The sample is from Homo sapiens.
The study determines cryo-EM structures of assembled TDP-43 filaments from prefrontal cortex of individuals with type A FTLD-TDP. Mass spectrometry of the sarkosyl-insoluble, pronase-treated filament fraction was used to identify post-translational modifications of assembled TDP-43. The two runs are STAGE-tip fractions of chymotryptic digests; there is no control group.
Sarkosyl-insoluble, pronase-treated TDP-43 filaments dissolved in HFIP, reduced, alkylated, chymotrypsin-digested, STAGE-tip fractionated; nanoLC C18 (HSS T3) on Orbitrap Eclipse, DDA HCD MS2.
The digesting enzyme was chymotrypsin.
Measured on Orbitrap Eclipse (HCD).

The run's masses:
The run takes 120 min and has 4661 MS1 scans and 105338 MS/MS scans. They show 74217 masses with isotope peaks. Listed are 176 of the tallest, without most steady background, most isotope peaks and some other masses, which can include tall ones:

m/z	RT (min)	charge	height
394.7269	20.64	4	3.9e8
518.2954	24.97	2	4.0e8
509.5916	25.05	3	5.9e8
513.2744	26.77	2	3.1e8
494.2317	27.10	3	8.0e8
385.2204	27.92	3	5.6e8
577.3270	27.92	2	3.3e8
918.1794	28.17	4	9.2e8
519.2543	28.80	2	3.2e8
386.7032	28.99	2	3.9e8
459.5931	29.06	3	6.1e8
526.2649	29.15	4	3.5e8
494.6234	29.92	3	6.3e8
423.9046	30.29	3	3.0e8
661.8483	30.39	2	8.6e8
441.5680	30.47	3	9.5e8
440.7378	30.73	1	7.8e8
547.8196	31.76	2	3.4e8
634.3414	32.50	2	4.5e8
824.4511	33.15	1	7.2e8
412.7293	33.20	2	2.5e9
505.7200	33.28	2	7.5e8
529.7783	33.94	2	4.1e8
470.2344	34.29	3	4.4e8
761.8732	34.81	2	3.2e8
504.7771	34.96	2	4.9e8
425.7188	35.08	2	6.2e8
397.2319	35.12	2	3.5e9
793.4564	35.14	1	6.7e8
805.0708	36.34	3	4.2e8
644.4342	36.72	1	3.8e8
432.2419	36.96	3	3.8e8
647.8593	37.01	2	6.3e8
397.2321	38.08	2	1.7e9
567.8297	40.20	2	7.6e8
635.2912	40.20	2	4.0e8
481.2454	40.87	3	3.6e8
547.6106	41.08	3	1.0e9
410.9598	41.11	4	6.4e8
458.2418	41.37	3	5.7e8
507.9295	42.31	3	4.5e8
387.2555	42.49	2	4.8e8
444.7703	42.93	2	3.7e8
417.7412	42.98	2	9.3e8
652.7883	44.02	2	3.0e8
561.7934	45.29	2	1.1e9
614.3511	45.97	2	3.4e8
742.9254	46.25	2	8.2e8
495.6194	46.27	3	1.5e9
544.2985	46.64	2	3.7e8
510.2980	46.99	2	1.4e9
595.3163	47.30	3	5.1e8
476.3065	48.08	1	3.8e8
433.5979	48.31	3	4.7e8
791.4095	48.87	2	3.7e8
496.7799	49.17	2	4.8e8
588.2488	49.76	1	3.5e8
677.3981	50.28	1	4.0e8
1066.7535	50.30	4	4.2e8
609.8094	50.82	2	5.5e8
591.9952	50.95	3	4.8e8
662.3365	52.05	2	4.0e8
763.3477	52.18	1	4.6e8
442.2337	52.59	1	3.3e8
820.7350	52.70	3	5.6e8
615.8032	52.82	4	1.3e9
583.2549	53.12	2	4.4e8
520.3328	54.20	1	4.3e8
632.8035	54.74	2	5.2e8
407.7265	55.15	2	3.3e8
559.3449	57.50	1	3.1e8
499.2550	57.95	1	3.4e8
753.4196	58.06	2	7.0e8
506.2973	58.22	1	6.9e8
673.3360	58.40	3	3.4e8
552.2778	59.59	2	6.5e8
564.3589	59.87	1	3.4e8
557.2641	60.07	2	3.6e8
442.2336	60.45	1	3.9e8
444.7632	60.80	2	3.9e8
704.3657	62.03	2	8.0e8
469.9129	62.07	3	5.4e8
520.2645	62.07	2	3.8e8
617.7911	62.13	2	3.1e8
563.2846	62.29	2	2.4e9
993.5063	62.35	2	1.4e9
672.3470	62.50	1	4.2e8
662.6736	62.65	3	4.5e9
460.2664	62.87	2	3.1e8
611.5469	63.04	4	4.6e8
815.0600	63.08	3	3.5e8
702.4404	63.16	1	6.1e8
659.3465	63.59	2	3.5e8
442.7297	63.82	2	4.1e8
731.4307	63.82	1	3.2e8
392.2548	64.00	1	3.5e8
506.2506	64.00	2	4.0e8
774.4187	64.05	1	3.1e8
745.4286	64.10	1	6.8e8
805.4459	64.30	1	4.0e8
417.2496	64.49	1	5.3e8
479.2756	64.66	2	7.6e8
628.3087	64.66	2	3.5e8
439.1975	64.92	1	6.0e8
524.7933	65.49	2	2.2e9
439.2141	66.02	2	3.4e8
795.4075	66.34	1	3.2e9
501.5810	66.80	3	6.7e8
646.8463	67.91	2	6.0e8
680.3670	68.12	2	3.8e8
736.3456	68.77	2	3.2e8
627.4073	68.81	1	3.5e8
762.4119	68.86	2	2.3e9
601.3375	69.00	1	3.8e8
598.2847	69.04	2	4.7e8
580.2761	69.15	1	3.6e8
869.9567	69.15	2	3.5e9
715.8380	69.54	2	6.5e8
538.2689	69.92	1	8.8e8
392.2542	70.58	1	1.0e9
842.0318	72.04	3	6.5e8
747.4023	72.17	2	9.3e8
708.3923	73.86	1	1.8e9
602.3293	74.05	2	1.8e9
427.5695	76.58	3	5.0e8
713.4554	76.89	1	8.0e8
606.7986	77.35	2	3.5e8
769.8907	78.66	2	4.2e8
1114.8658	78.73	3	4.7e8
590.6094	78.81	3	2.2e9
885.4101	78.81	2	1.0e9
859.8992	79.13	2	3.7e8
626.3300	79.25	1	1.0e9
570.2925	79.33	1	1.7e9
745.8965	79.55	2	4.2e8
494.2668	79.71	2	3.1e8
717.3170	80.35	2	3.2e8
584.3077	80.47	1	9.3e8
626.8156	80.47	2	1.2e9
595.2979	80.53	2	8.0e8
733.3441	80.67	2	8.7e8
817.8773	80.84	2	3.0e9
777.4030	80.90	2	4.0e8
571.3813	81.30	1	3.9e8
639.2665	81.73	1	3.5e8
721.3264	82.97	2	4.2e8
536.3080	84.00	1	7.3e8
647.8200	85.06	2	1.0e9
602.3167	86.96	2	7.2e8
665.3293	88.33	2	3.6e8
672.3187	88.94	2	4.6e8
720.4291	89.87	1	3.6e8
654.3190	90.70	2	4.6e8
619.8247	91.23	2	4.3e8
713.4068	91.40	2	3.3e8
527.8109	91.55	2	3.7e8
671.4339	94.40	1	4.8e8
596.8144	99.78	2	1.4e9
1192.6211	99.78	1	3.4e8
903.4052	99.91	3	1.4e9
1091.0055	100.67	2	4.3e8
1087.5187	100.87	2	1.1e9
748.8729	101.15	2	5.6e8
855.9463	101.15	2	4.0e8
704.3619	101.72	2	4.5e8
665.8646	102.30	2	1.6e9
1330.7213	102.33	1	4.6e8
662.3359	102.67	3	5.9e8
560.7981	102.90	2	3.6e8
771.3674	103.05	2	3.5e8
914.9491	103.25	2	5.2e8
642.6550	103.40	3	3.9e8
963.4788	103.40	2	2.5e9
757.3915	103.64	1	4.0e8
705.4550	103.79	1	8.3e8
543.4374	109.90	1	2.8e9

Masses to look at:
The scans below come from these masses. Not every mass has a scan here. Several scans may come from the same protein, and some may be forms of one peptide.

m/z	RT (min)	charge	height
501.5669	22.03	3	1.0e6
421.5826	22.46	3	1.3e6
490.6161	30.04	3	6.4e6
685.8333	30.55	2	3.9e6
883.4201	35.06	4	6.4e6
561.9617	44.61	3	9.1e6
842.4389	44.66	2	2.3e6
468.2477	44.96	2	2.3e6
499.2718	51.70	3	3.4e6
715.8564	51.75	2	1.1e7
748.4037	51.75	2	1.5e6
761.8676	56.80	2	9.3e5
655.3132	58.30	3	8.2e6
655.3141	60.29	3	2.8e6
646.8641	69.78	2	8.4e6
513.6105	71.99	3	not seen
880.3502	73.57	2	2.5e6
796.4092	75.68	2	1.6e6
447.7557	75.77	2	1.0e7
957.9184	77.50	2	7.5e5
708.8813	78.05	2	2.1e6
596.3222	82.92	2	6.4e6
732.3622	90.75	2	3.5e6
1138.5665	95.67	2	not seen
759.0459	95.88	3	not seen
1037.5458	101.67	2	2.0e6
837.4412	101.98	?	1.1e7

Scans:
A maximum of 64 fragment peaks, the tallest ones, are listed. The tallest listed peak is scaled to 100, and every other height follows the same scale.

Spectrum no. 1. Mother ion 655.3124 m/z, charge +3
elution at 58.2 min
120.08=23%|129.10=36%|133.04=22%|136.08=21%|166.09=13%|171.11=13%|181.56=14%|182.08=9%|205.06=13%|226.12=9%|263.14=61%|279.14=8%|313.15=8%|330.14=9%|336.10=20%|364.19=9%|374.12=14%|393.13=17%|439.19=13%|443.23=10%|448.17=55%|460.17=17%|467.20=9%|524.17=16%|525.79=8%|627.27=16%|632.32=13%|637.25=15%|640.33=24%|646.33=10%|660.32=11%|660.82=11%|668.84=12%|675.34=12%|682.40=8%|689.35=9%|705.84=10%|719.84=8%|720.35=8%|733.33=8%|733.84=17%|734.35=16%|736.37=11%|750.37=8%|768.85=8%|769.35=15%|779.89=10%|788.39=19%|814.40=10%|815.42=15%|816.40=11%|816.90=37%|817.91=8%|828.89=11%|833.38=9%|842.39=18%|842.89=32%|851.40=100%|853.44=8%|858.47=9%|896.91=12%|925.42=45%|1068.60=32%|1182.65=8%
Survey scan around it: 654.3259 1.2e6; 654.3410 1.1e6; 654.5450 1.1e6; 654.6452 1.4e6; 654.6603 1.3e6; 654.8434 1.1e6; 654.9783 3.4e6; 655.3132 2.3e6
Annotation: F immonium at 120.08, Y immonium at 136.08, y1 at 166.09, y2 at 263.14, b9²⁺ at 525.79, b11²⁺ at 640.33, b12-NH3²⁺ at 660.32, b12-NH3²⁺ M+1 at 660.82, b12²⁺ at 668.84, b6 at 682.40, b13²⁺ at 750.37, b15-H2O²⁺ at 842.39, b15-NH3²⁺ at 842.89, b15²⁺ at 851.40
Likeliest peptide: QARNLVPRDNN(+0.98)GYSDPF, fair, 75% / QARNLVPRDN(+0.98)NGYSDPF, speculative, 10%

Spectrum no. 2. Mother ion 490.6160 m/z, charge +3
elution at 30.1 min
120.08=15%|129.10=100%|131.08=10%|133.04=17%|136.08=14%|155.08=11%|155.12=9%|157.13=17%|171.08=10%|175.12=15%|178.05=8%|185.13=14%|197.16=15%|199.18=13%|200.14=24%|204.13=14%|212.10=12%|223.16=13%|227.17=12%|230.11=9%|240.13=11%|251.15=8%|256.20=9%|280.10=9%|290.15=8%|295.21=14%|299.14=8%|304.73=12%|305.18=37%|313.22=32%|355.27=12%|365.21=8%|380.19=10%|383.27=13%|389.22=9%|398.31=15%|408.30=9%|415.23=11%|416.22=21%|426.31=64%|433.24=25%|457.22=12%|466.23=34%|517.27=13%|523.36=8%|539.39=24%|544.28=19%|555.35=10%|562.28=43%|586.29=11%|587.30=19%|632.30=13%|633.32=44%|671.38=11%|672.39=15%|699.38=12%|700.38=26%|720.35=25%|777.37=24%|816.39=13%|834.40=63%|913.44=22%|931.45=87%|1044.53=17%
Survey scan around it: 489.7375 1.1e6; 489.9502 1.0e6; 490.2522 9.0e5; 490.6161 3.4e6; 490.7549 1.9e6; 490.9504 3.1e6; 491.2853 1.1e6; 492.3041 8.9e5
Annotation: y1-H2O at 129.10, PG internal at 155.08, a2 at 157.13, b2 at 185.13, IL-CO internal at 199.18, AK internal at 200.14, y2 at 204.13, PGG internal at 212.10, IL internal at 227.17, QT internal at 230.11, b3-H2O at 295.21, PGGS internal at 299.14, y3 at 305.18, b3 at 313.22, KIL internal at 355.27, y8-H2O²⁺ at 380.19, a4 at 398.31, b4-H2O at 408.30, y4-H2O at 415.23, y4-NH3 at 416.22, b4 at 426.31, y4 at 433.24, y10-H2O²⁺ at 457.22, y10²⁺ at 466.23, b5 at 539.39, y5-H2O at 544.28, y5 at 562.28, y6 at 633.32, y7 at 720.35, y8 at 777.37, y9-H2O at 816.39, y9 at 834.40, y10-H2O at 913.44, y10 at 931.45, y11 at 1044.53
Likeliest peptide: IAKILPGGSAEQTGK, firm, 99%

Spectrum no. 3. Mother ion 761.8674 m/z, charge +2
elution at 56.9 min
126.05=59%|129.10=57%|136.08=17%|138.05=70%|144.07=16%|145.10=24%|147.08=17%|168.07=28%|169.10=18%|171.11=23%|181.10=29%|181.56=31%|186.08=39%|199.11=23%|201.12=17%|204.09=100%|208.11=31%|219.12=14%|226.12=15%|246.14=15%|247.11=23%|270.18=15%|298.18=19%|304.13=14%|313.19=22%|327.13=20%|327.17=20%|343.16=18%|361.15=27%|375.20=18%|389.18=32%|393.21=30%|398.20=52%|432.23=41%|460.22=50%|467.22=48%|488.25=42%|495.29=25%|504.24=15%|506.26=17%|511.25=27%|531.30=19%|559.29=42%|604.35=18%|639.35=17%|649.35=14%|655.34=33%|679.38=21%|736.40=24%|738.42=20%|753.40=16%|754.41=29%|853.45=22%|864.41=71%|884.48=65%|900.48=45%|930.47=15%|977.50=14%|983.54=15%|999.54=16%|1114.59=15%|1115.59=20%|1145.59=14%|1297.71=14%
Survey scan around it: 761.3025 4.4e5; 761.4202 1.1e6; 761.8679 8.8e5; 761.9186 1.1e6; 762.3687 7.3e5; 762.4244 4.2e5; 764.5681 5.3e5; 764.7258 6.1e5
Annotation: no assignments
Likeliest peptide: unknown

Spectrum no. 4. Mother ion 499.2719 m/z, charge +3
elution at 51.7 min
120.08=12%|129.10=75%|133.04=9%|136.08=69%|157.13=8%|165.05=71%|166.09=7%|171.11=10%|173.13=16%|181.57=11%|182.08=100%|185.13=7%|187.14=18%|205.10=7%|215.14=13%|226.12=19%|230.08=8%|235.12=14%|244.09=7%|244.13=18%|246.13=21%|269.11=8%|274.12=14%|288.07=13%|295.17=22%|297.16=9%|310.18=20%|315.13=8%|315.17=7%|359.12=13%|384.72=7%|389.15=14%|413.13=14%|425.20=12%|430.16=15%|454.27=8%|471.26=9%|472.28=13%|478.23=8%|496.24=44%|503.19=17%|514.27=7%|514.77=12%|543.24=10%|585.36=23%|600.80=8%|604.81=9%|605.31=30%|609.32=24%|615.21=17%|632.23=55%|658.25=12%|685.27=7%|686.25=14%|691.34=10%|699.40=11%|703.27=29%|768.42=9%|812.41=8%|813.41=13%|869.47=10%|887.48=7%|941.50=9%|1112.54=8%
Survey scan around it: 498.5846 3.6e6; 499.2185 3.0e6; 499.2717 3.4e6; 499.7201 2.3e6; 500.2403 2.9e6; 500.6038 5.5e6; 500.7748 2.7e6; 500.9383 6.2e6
Annotation: Y immonium at 136.08, y1 at 182.08, LNS-H2O internal at 297.16, y2 at 310.18, LNS internal at 315.17, b7-H2O²⁺ at 384.72, y3 at 425.20, b4-H2O at 454.27, b4 at 472.28, y4-H2O at 478.23, y4 at 496.24, b5 at 585.36, y5 at 609.32, b6 at 699.40, b7-H2O at 768.42, b8-H2O at 869.47, b8 at 887.48
Likeliest peptide: KTIELNSTIADKY, firm, 99%

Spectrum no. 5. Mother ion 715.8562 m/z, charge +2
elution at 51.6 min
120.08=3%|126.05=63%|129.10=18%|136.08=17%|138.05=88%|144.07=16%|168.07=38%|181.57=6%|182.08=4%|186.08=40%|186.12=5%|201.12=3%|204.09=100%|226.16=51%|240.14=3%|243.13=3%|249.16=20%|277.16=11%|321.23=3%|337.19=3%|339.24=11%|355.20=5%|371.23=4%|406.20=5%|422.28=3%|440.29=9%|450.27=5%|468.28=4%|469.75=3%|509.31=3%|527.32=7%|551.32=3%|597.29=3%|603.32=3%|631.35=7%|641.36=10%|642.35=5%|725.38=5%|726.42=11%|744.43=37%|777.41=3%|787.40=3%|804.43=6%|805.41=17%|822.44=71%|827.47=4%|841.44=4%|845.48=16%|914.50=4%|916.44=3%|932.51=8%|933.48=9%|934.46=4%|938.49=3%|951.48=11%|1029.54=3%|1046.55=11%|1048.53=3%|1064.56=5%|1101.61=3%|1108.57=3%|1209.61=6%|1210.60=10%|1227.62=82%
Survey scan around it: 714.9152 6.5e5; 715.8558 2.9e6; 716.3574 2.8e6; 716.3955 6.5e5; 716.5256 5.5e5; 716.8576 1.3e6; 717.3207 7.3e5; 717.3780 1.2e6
Annotation: Y immonium at 136.08, HexNAc fragment oxonium at 138.05, HexNAc fragment oxonium at 144.07, HexNAc-2H2O oxonium at 168.07, y1 at 182.08, HexNAc-H2O oxonium at 186.08, HexNAc oxonium at 204.09, PK internal at 226.16, LE internal at 243.13, a2 at 249.16, b2 at 277.16, EPK-H2O internal at 337.19, PKI internal at 339.24, EPK internal at 355.20, b3 at 406.20, PKIT internal at 440.29, LEPK internal at 468.28, PKITS internal at 527.32, y5 at 597.29, b5 at 631.35, PKITSN internal at 641.36, y6 at 725.38, b6-H2O at 726.42, b6 at 744.43, y7-H2O at 804.43, y7-NH3 at 805.41, y7 at 822.44, b7-H2O at 827.47, b7 at 845.48, b8-H2O at 914.50, b8 at 932.51, y8 at 951.48, b9 at 1046.55, y9 at 1064.56, Y0 at 1227.62
Likeliest peptide: YLEPKITSNY, carrying O-linked sugar of composition HexNAc1 (+203.079 Da) at an undetermined site, good, 90%

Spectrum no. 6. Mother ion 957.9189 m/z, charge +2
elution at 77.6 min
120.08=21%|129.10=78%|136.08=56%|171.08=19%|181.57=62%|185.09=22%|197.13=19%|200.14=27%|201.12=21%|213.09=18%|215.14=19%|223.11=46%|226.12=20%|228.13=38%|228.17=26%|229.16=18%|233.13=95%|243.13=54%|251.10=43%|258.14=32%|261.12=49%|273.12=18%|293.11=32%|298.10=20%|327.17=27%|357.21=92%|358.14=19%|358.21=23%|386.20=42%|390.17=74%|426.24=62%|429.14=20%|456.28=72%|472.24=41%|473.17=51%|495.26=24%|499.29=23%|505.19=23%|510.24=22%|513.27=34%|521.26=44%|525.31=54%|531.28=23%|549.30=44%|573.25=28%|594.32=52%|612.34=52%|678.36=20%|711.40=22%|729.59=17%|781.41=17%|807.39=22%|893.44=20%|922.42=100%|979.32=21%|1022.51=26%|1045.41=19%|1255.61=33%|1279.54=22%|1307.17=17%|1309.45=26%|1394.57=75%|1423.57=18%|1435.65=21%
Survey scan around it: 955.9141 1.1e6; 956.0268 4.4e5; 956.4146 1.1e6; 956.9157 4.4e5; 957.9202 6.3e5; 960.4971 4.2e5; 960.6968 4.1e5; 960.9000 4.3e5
Annotation: Y immonium at 136.08, a2 at 223.11, y2-H2O at 243.13, b2 at 251.10, PME internal at 358.14, PYE internal at 390.17, EDPM internal at 473.17, EDPY internal at 505.19, b9²⁺ at 510.24, y4 at 521.26, b5-H2O at 531.28, b5 at 549.30, b6 at 678.36, b7 at 807.39, b8 at 922.42, b11 at 1279.54, b12 at 1394.57
Likeliest peptide: SYVKAEEDPMEDPYEL, firm, 99%

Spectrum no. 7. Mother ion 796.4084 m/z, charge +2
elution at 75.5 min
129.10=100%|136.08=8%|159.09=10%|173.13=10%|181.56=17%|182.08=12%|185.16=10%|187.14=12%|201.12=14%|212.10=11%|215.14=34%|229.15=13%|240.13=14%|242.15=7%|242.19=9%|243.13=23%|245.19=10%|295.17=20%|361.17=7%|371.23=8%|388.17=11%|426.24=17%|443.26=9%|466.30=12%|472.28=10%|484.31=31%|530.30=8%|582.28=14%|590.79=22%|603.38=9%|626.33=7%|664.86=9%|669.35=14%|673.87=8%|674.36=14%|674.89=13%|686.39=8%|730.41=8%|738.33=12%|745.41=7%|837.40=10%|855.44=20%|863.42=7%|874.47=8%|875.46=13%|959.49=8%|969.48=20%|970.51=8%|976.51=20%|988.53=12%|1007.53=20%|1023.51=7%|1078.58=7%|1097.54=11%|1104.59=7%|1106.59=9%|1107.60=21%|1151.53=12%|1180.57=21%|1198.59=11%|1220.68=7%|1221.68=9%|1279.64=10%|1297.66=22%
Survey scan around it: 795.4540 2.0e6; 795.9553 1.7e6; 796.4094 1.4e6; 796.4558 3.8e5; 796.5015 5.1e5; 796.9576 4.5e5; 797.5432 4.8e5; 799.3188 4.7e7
Annotation: Y immonium at 136.08, W immonium at 159.09, y1 at 182.08, y2 at 295.17, b4-NH3 at 426.24, b4 at 443.26, b10-H2O²⁺ at 590.79, b6 at 669.35, b7 at 855.44, b8 at 969.48, b9 at 1097.54, b10-H2O at 1180.57, b10 at 1198.59, b11-H2O at 1279.64, b11 at 1297.66
Likeliest peptide: KSLNPEWNQTVIY, firm, 99%

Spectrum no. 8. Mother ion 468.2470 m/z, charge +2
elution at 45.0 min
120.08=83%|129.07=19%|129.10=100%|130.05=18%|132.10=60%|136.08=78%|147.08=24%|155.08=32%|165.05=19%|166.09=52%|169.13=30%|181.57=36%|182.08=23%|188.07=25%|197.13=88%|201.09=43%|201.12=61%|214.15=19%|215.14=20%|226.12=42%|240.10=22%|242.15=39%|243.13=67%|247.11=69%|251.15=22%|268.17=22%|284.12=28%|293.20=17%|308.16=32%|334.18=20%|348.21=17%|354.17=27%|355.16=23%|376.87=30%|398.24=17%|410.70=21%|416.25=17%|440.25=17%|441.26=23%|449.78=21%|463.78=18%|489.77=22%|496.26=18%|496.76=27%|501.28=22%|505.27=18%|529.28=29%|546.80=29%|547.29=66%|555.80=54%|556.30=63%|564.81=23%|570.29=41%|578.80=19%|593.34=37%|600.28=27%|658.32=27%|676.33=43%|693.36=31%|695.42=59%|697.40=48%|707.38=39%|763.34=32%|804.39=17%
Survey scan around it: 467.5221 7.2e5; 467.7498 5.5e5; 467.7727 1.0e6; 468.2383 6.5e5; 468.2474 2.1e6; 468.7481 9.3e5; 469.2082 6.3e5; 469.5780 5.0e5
Annotation: y1 at 132.10, y2-H2O at 242.15, y2-NH3 at 243.13, b4-H2O at 398.24, b4 at 416.25, b5-H2O at 529.28, b5 at 547.29, b6-H2O at 658.32, b6 at 676.33, b7 at 804.39
Likeliest peptide: KSISMEQL, firm, 99%

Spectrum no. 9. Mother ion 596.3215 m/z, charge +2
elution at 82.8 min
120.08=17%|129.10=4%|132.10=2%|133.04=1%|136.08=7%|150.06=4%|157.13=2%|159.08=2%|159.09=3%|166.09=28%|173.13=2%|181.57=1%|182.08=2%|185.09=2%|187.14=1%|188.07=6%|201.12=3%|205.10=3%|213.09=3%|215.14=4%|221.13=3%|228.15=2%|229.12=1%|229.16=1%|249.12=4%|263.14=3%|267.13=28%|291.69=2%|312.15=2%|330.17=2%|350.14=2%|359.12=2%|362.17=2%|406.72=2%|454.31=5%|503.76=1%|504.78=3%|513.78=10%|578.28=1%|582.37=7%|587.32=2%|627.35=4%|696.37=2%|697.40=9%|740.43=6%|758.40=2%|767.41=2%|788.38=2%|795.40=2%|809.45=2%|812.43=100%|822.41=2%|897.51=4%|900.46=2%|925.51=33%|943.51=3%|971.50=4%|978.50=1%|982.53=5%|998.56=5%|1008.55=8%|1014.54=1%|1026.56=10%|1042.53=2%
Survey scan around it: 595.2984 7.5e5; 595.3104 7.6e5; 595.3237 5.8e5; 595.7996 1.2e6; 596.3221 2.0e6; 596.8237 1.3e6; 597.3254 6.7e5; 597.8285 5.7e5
Annotation: F immonium at 120.08, y1 at 166.09, IT-CO internal at 187.14, DI-CO internal at 201.12, IT internal at 215.14, b2 at 228.15, DI internal at 229.12, y2-H2O at 249.12, y2 at 267.13, b5²⁺ at 291.69, DIT-H2O internal at 312.15, DIT internal at 330.17, QDD internal at 359.12, b7²⁺ at 406.72, b4 at 454.31, b9-H2O²⁺ at 504.78, b9²⁺ at 513.78, b5 at 582.37, prec-H2O²⁺ at 587.32, b6 at 697.40, b7-NH3 at 795.40, b7 at 812.43, a8 at 897.51, b8 at 925.51, a9 at 998.56, b9-H2O at 1008.55, b9 at 1026.56
Likeliest peptide: ARLLQDDITF, firm, 99%

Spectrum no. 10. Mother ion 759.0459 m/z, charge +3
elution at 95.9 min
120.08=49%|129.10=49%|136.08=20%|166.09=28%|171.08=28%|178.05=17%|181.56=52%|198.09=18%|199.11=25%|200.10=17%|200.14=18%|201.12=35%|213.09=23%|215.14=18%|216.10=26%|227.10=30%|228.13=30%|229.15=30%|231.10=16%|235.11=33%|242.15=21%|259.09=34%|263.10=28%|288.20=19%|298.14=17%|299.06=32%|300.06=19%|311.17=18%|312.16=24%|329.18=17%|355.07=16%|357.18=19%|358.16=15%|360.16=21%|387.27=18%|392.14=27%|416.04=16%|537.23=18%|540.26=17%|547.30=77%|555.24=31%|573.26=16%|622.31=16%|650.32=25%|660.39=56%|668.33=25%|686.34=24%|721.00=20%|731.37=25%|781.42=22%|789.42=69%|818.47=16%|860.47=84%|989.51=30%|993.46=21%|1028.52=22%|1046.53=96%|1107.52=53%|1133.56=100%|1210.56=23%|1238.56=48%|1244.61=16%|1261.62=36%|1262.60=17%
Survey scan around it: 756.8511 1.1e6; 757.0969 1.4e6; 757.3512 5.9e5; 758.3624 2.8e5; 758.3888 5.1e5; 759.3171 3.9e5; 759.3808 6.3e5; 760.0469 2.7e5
Annotation: QS-H2O internal at 198.09, VQ-CO internal at 200.14, SI internal at 201.12, QS internal at 216.10, VQ internal at 228.13, a2 at 231.10, b2 at 259.09, y2 at 288.20, QSI-H2O internal at 311.17, QSI internal at 329.18, EVQ internal at 357.18, b3 at 358.16, y3 at 387.27, y4 at 547.30, b5-H2O at 555.24, b5 at 573.26, y11-H2O²⁺ at 622.31, y5 at 660.39, b6-H2O at 668.33, b6 at 686.34, y6 at 789.42, y7 at 860.47, y8 at 989.51, y9-H2O at 1028.52, y9 at 1046.53, y10 at 1133.56, y11 at 1261.62
Likeliest peptide: EEVQSIISQQSGEAEIC(+57.02)VRL, firm, 99%

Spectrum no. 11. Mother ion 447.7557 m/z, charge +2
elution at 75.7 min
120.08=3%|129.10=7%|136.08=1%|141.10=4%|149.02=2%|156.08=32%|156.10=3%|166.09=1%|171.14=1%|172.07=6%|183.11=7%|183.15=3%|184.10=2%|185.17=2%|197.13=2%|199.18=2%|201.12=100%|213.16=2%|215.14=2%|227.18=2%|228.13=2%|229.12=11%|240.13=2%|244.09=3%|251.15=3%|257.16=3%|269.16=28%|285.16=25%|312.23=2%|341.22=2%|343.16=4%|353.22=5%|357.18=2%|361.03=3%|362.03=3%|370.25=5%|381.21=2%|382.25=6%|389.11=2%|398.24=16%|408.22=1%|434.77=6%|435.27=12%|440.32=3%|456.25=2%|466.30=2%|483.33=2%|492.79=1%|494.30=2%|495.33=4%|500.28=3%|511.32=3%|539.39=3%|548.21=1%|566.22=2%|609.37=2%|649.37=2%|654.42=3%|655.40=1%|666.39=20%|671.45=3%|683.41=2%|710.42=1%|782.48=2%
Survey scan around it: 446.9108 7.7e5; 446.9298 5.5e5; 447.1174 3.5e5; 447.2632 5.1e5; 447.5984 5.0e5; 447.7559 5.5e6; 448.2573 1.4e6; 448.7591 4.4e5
Annotation: y1 at 156.08, GN internal at 172.07, LI-CO internal at 199.18, a2 at 201.12, LI internal at 227.18, NL internal at 228.13, b2 at 229.12, y2-H2O at 251.15, y2 at 269.16, LGN internal at 285.16, NLI internal at 341.22, y3 at 382.25, LGNL internal at 398.24, y4 at 495.33, y5 at 609.37, y6-NH3 at 649.37, y6 at 666.39
Likeliest peptide: DLGNLIIH, firm, 99%

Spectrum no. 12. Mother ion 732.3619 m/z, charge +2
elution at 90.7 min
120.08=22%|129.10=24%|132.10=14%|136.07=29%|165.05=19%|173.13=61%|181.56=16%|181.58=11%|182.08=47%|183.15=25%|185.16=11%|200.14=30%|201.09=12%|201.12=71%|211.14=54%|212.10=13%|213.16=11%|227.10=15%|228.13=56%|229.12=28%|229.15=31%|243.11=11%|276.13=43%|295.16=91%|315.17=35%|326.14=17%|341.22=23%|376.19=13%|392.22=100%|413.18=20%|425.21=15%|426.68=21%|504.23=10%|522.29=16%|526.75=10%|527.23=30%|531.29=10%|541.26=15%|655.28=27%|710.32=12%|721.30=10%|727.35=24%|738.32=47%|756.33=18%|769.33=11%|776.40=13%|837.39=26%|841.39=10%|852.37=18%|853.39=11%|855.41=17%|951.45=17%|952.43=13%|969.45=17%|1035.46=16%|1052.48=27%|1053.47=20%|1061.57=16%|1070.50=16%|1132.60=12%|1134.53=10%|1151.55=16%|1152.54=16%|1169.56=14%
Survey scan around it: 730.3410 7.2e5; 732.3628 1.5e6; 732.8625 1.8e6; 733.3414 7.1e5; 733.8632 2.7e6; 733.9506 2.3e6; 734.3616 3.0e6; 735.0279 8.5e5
Against scan 7, the neutral mass is about 128.09 Da lighter. Shared peaks include that scan's y1 and y2. Shifted by that mass: that scan's b4 to 315.17 (b3 here), b6 to 541.26 (b5 here), b7 to 727.35 (b6 here), b8 to 841.39 (b7 here), b9 to 969.45 (b8 here).
Annotation: Y immonium at 136.07, a2 at 173.13, y1 at 182.08, b2 at 201.12, y2 at 295.16, b3 at 315.17, PEW internal at 413.18, b5 at 541.26, PEWNQ internal at 655.28, b6-NH3 at 710.32, b6 at 727.35, PEWNQT internal at 756.33, b7 at 841.39, b8-H2O at 951.45, b8-NH3 at 952.43, b8 at 969.45, y8-NH3 at 1035.46, y8 at 1052.48, b9-NH3 at 1053.47, b9 at 1070.50, b10-H2O at 1151.55, b10-NH3 at 1152.54, b10 at 1169.56
Likeliest peptide: SLNPEWNQTVIY, firm, 99%

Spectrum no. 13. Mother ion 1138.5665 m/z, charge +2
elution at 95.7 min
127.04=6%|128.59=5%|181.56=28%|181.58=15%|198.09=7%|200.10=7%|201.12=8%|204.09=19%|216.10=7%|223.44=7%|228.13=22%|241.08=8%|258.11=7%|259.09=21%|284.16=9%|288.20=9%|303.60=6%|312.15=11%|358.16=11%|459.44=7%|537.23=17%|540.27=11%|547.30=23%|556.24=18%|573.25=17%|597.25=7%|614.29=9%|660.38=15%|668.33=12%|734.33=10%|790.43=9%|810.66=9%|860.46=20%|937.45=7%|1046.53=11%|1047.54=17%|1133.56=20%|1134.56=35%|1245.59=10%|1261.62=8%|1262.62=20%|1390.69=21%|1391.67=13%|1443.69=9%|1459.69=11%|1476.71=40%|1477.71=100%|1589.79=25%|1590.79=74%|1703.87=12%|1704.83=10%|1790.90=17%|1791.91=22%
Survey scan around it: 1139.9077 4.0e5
Annotation: b2-H2O at 241.08, GEA internal at 258.11, b2 at 259.09, y2 at 288.20, b3 at 358.16, y4 at 547.30, b5 at 573.25, b6-H2O at 668.33, y7 at 860.46, y9 at 1046.53, y9 M+1 at 1047.54, y10 at 1133.56, y10 M+1 at 1134.56, y11 at 1261.62, y11 M+1 at 1262.62, y13-NH3 at 1459.69, y13 at 1476.71, y13 M+1 at 1477.71, y14 at 1589.79, y14 M+1 at 1590.79
Likeliest peptide: EEVQSIISQQSGEAEIC(+57.02)VRL via the M+1 peak, firm, 99%

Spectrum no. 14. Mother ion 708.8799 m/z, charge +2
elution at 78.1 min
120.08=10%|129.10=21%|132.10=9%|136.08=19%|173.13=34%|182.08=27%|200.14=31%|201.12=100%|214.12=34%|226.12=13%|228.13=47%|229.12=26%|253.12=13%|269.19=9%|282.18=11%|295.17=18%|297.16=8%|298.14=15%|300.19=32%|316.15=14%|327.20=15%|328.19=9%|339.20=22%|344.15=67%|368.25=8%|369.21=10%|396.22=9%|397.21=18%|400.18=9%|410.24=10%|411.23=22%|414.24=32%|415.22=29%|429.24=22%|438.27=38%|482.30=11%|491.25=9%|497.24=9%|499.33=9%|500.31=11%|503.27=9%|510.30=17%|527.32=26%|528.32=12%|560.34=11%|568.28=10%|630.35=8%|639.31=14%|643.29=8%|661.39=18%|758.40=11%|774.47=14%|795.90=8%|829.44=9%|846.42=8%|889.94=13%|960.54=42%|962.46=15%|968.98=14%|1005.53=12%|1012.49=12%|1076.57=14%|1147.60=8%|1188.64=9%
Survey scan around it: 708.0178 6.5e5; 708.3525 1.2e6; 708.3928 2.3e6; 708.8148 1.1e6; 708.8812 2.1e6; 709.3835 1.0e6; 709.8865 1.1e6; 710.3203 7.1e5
Annotation: y1 at 132.10, a2 at 201.12, b2 at 229.12, a3 at 316.15, b3 at 344.15, y5-H2O at 414.24, y6 at 560.34, b6 at 643.29, y7 at 661.39, y8 at 774.47, y10 at 960.54, y12 at 1188.64
Likeliest peptide: IDDIGEITKGTAAL, firm, 99%

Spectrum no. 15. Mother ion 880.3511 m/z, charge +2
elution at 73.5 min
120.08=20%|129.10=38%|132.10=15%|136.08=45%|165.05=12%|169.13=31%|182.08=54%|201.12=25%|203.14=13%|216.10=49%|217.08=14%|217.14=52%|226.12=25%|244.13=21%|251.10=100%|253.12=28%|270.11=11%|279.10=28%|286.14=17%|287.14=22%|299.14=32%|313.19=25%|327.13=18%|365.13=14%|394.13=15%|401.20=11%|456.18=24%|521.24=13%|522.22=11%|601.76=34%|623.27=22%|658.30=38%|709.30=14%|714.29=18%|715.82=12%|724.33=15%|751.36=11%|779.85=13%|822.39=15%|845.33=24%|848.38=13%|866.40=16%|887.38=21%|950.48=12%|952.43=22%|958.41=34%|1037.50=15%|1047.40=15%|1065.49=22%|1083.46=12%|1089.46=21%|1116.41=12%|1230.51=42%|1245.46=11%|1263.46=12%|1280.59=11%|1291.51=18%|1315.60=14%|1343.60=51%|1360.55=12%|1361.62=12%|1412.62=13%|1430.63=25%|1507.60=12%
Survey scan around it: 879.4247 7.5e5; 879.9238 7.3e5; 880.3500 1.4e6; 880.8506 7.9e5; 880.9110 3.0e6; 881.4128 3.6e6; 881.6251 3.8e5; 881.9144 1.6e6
Annotation: F immonium at 120.08, Y immonium at 136.08, y1 at 182.08, a2 at 217.14, y2 at 253.12, b7 at 887.38, b8 at 958.41, b9 at 1089.46, b11 at 1291.51, b12-H2O at 1360.55, b13 at 1507.60
Likeliest peptide: IMDDFQHAMSDSEAY, good, 90%

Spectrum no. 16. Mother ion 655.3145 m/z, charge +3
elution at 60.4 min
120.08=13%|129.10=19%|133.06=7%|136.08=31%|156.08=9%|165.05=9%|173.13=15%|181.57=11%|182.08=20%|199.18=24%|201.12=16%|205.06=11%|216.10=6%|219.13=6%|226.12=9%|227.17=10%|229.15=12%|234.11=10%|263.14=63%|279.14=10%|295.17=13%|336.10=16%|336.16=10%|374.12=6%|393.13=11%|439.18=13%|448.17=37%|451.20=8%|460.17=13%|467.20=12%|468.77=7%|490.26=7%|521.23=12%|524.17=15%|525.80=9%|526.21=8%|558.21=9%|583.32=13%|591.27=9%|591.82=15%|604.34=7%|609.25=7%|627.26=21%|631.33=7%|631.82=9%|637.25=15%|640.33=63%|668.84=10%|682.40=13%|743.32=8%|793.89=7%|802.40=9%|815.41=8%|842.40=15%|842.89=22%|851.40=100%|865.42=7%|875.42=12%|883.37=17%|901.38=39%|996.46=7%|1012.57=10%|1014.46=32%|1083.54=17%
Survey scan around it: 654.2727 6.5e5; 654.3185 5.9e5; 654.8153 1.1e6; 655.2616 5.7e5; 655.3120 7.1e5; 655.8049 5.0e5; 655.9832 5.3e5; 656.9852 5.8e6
Annotation: F immonium at 120.08, Y immonium at 136.08, y2 at 263.14, b9²⁺ at 525.80, b11-H2O²⁺ at 631.33, b11-NH3²⁺ at 631.82, b11²⁺ at 640.33, b12²⁺ at 668.84, b6 at 682.40, b14²⁺ at 793.89, b15-H2O²⁺ at 842.40, b15-NH3²⁺ at 842.89, b15²⁺ at 851.40
Likeliest peptide: QARNLVPRDNN(+0.98)GYSDPF, tentative, 55% / QARNLVPRDN(+0.98)NGYSDPF, speculative, 35%

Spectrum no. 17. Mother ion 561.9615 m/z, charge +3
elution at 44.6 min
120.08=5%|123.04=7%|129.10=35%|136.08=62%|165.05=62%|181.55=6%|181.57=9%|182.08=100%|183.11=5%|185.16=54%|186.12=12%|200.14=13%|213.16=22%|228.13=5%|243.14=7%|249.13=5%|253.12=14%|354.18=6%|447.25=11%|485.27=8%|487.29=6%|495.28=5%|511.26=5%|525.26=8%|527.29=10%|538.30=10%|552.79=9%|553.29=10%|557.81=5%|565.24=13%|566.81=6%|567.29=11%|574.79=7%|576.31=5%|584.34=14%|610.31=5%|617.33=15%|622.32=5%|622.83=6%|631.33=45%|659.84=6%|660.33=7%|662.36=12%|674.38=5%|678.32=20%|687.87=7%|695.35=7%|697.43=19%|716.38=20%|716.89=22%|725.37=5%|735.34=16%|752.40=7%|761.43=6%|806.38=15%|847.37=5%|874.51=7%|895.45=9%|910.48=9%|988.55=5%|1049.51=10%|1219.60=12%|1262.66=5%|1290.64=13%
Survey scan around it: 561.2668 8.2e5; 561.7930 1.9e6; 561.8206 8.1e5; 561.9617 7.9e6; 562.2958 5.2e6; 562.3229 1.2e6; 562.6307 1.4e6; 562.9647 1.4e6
Annotation: Y immonium at 136.08, y1 at 182.08, a2 at 185.16, GK internal at 186.12, b2 at 213.16, GGK internal at 243.14, y2 at 253.12, b11²⁺ at 538.30, b12-H2O²⁺ at 557.81, PGHSGE internal at 565.24, b12²⁺ at 566.81, b6 at 584.34, b13-H2O²⁺ at 622.32, b13-H2O²⁺ M+1 at 622.83, b13²⁺ at 631.33, b14²⁺ at 687.87, b7 at 697.43, b15²⁺ at 716.38, b15²⁺ M+1 at 716.89, b10 at 988.55
Likeliest peptide: IVGGKEIPGHSGEIGAY, firm, 99%

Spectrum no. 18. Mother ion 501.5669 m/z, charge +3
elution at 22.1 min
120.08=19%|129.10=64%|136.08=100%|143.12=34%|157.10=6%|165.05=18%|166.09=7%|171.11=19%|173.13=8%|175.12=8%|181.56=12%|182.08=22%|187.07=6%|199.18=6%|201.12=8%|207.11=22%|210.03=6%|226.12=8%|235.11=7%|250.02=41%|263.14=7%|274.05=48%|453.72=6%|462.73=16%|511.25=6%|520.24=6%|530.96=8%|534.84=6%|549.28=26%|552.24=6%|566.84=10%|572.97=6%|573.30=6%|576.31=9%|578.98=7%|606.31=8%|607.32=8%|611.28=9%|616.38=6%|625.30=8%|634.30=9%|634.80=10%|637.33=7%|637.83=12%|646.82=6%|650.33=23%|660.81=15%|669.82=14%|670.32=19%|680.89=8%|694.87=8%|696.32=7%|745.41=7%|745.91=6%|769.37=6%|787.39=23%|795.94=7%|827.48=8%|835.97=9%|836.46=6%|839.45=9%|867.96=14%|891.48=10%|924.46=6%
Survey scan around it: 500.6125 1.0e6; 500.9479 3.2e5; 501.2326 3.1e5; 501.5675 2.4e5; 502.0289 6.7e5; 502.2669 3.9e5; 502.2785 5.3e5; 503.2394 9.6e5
Annotation: Y immonium at 136.08, y1 at 182.08, a2 at 207.11, b2 at 235.11, y7-H2O²⁺ at 453.72, y7²⁺ at 462.73, y8²⁺ at 520.24, y4 at 549.28, y10-H2O²⁺ at 625.30, y10²⁺ at 634.30, y10²⁺ M+1 at 634.80, y5 at 650.33, b11²⁺ at 660.81, y11²⁺ at 669.82, y11²⁺ M+1 at 670.32, y6-H2O at 769.37, y6 at 787.39, y7 at 924.46
Likeliest peptide: YADIDHHTPRNY via the M+1 peak, firm, 99%

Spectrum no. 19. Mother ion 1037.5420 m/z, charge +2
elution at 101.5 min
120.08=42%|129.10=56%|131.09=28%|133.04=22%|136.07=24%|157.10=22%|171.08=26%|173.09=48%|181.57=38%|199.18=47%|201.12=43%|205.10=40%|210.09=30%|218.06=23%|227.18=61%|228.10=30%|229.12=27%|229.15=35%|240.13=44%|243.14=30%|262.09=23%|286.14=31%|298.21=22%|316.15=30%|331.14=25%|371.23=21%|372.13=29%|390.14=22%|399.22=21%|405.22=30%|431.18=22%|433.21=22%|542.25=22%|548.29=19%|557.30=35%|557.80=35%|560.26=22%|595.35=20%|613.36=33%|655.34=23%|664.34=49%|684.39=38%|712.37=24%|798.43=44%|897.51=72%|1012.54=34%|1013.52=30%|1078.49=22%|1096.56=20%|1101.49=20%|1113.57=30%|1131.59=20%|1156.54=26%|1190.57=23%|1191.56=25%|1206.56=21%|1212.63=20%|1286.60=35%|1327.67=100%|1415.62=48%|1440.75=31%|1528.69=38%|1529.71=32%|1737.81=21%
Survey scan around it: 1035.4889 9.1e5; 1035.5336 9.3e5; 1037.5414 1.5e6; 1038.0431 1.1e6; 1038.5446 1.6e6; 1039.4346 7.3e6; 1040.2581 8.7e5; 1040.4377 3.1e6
Annotation: C(cam) immonium at 133.04, a2 at 199.18, b2 at 227.18, VDT internal at 316.15, LGC(+57.02) internal at 331.14, LEK internal at 371.23, GC(+57.02)TA internal at 390.14, DILG internal at 399.22, DTVD internal at 431.18, b10-H2O²⁺ at 548.29, b10²⁺ at 557.30, b10²⁺ M+1 at 557.80, b5-H2O at 595.35, b5 at 613.36, b12-H2O²⁺ at 655.34, b12²⁺ at 664.34, b6 at 684.39, b13-NH3²⁺ at 712.37, b7 at 798.43, b8 at 897.51, b9 at 1012.54, b10-NH3 at 1096.56, b10 at 1113.57, b11 at 1212.63, b12 at 1327.67, b13 at 1440.75
Likeliest peptide: LLEKEANVDTVDILGC(+57.02)TAL, firm, 99%

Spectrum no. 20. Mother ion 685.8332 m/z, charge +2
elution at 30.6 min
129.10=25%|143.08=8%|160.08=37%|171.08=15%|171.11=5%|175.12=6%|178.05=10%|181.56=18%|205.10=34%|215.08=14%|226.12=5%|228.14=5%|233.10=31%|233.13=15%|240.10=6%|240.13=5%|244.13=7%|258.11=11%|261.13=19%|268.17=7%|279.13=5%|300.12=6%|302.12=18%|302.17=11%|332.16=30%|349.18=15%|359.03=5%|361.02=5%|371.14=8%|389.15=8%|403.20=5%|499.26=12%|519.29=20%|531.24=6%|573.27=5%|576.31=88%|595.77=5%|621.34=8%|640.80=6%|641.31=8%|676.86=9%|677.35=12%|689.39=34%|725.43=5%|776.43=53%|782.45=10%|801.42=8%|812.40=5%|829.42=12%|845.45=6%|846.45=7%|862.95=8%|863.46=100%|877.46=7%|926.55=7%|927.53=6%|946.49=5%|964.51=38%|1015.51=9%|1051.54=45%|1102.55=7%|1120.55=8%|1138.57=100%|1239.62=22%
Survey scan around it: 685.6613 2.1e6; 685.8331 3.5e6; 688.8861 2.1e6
Annotation: IG internal at 171.11, y1 at 175.12, a2 at 205.10, b2-H2O at 215.08, IGG internal at 228.14, b2 at 233.10, b3-H2O at 302.12, y3 at 349.18, b4-H2O at 389.15, y5 at 519.29, y6 at 576.31, y7 at 689.39, y8 at 776.43, y9-H2O at 845.45, y9 at 863.46, y10-H2O at 946.49, y10 at 964.51, y11 at 1051.54, y12-H2O at 1120.55, y12 at 1138.57, y13 at 1239.62
Likeliest peptide: MTSSTSSIGGISSR, firm, 99%

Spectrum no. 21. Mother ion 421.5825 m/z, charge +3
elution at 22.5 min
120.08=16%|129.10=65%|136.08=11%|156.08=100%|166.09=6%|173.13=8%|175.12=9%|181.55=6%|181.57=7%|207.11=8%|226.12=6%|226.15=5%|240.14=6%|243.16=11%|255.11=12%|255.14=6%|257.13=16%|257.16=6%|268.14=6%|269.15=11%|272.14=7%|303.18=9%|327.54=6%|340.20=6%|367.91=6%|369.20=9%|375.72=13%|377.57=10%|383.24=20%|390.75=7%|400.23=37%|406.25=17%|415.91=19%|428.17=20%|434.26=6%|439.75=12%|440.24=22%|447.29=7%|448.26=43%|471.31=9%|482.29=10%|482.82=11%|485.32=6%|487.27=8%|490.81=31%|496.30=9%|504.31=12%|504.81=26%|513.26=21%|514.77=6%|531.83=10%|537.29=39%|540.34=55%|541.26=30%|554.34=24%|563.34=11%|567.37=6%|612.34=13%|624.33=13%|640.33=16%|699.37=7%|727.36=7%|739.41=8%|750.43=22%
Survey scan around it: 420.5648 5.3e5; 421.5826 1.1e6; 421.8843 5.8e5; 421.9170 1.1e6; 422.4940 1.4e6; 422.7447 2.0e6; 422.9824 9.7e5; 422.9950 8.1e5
Annotation: y1 at 156.08, b2-NH3 at 255.11, y2 at 255.14, b4²⁺ at 257.16, b2 at 272.14, y6²⁺ at 375.72, y9³⁺ at 383.24, b3 at 400.23, prec-NH3³⁺ at 415.91, b7-NH3²⁺ at 439.75, b7²⁺ at 448.26, b4-NH3 at 496.30, b8²⁺ at 504.81, b9²⁺ at 554.34, b6 at 739.41, y6 at 750.43
Likeliest peptide: DRKLPERLVH, firm, 99%

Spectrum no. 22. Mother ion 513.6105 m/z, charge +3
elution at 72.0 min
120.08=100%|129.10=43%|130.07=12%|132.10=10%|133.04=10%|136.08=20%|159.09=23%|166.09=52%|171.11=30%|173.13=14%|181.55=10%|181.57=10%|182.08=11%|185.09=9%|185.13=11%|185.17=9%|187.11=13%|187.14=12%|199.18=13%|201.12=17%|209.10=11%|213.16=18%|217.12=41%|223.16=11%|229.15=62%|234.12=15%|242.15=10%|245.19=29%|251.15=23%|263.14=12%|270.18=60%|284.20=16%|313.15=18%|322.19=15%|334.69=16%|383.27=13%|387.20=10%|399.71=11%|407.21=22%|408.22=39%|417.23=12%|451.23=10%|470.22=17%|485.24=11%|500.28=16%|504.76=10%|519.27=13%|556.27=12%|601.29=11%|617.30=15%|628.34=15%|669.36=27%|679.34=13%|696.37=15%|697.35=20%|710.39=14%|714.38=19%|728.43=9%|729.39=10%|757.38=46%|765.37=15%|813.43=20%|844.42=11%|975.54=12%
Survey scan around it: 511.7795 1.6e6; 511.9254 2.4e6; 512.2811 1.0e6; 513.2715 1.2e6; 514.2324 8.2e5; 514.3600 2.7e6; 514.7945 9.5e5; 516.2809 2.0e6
Annotation: y1 at 132.10, y2-H2O at 201.12, b3 at 387.20, y4 at 485.24, b4 at 500.28, y5 at 556.27, b5 at 628.34, y6 at 669.36, y12-H2O²⁺ at 710.39, a6 at 729.39, b6 at 757.38
Likeliest peptide: TREIQEIIAHESL, good, 90%

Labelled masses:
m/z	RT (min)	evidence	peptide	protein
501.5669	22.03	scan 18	YADIDHHTPRNY via the M+1 peak	PCLO
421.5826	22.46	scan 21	DRKLPERLVH	PCLO
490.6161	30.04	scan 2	IAKILPGGSAEQTGK	PCLO
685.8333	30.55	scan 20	MTSSTSSIGGISSR	PCLO
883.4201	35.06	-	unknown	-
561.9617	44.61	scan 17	IVGGKEIPGHSGEIGAY	PCLO
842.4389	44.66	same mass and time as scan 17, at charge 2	IVGGKEIPGHSGEIGAY	PCLO
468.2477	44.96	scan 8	KSISMEQL	PCLO
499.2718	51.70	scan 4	KTIELNSTIADKY	PCLO
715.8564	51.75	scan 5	YLEPKITSNY, carrying O-linked sugar of composition HexNAc1 (+203.079 Da) at an undetermined site	PCLO
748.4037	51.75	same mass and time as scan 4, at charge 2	KTIELNSTIADKY	PCLO
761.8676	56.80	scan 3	unknown	-
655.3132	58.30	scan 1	QARNLVPRDNN(+0.98)GYSDPF (site uncertain)	PCLO
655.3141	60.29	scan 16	QARNLVPRDNN(+0.98)GYSDPF (site uncertain)	PCLO
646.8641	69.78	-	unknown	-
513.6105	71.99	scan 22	TREIQEIIAHESL	PCLO
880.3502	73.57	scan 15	IMDDFQHAMSDSEAY	PCLO
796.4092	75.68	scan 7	KSLNPEWNQTVIY	PCLO
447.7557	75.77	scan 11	DLGNLIIH	PCLO
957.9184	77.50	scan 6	SYVKAEEDPMEDPYEL	PCLO
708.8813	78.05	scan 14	IDDIGEITKGTAAL	PCLO
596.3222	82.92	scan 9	ARLLQDDITF	PCLO
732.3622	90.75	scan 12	SLNPEWNQTVIY	PCLO
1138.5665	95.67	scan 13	EEVQSIISQQSGEAEIC(+57.02)VRL via the M+1 peak	PCLO
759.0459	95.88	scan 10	EEVQSIISQQSGEAEIC(+57.02)VRL	PCLO
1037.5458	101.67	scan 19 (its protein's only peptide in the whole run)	LLEKEANVDTVDILGC(+57.02)TAL	ANKRD44 (rests on one peptide)
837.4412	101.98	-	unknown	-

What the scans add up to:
- Scans 1, 2, 4, 5, 6, 7, 8, 9, 10, 11, 12, 13, 14, 15, 16, 17, 18, 20, 21 and 22: 18 peptides of Protein piccolo (PCLO, Q9Y6V0). These scans cover residues 1668-1680, 2150-2162, 3969-3978, 4035-4046, 4049-4062, 4106-4121, 4220-4243, 4421-4435, 4460-4469, 4517-4548, 4569-4588, 4705-4712, 4715-4731 and 4762-4782 of its 5142 residues.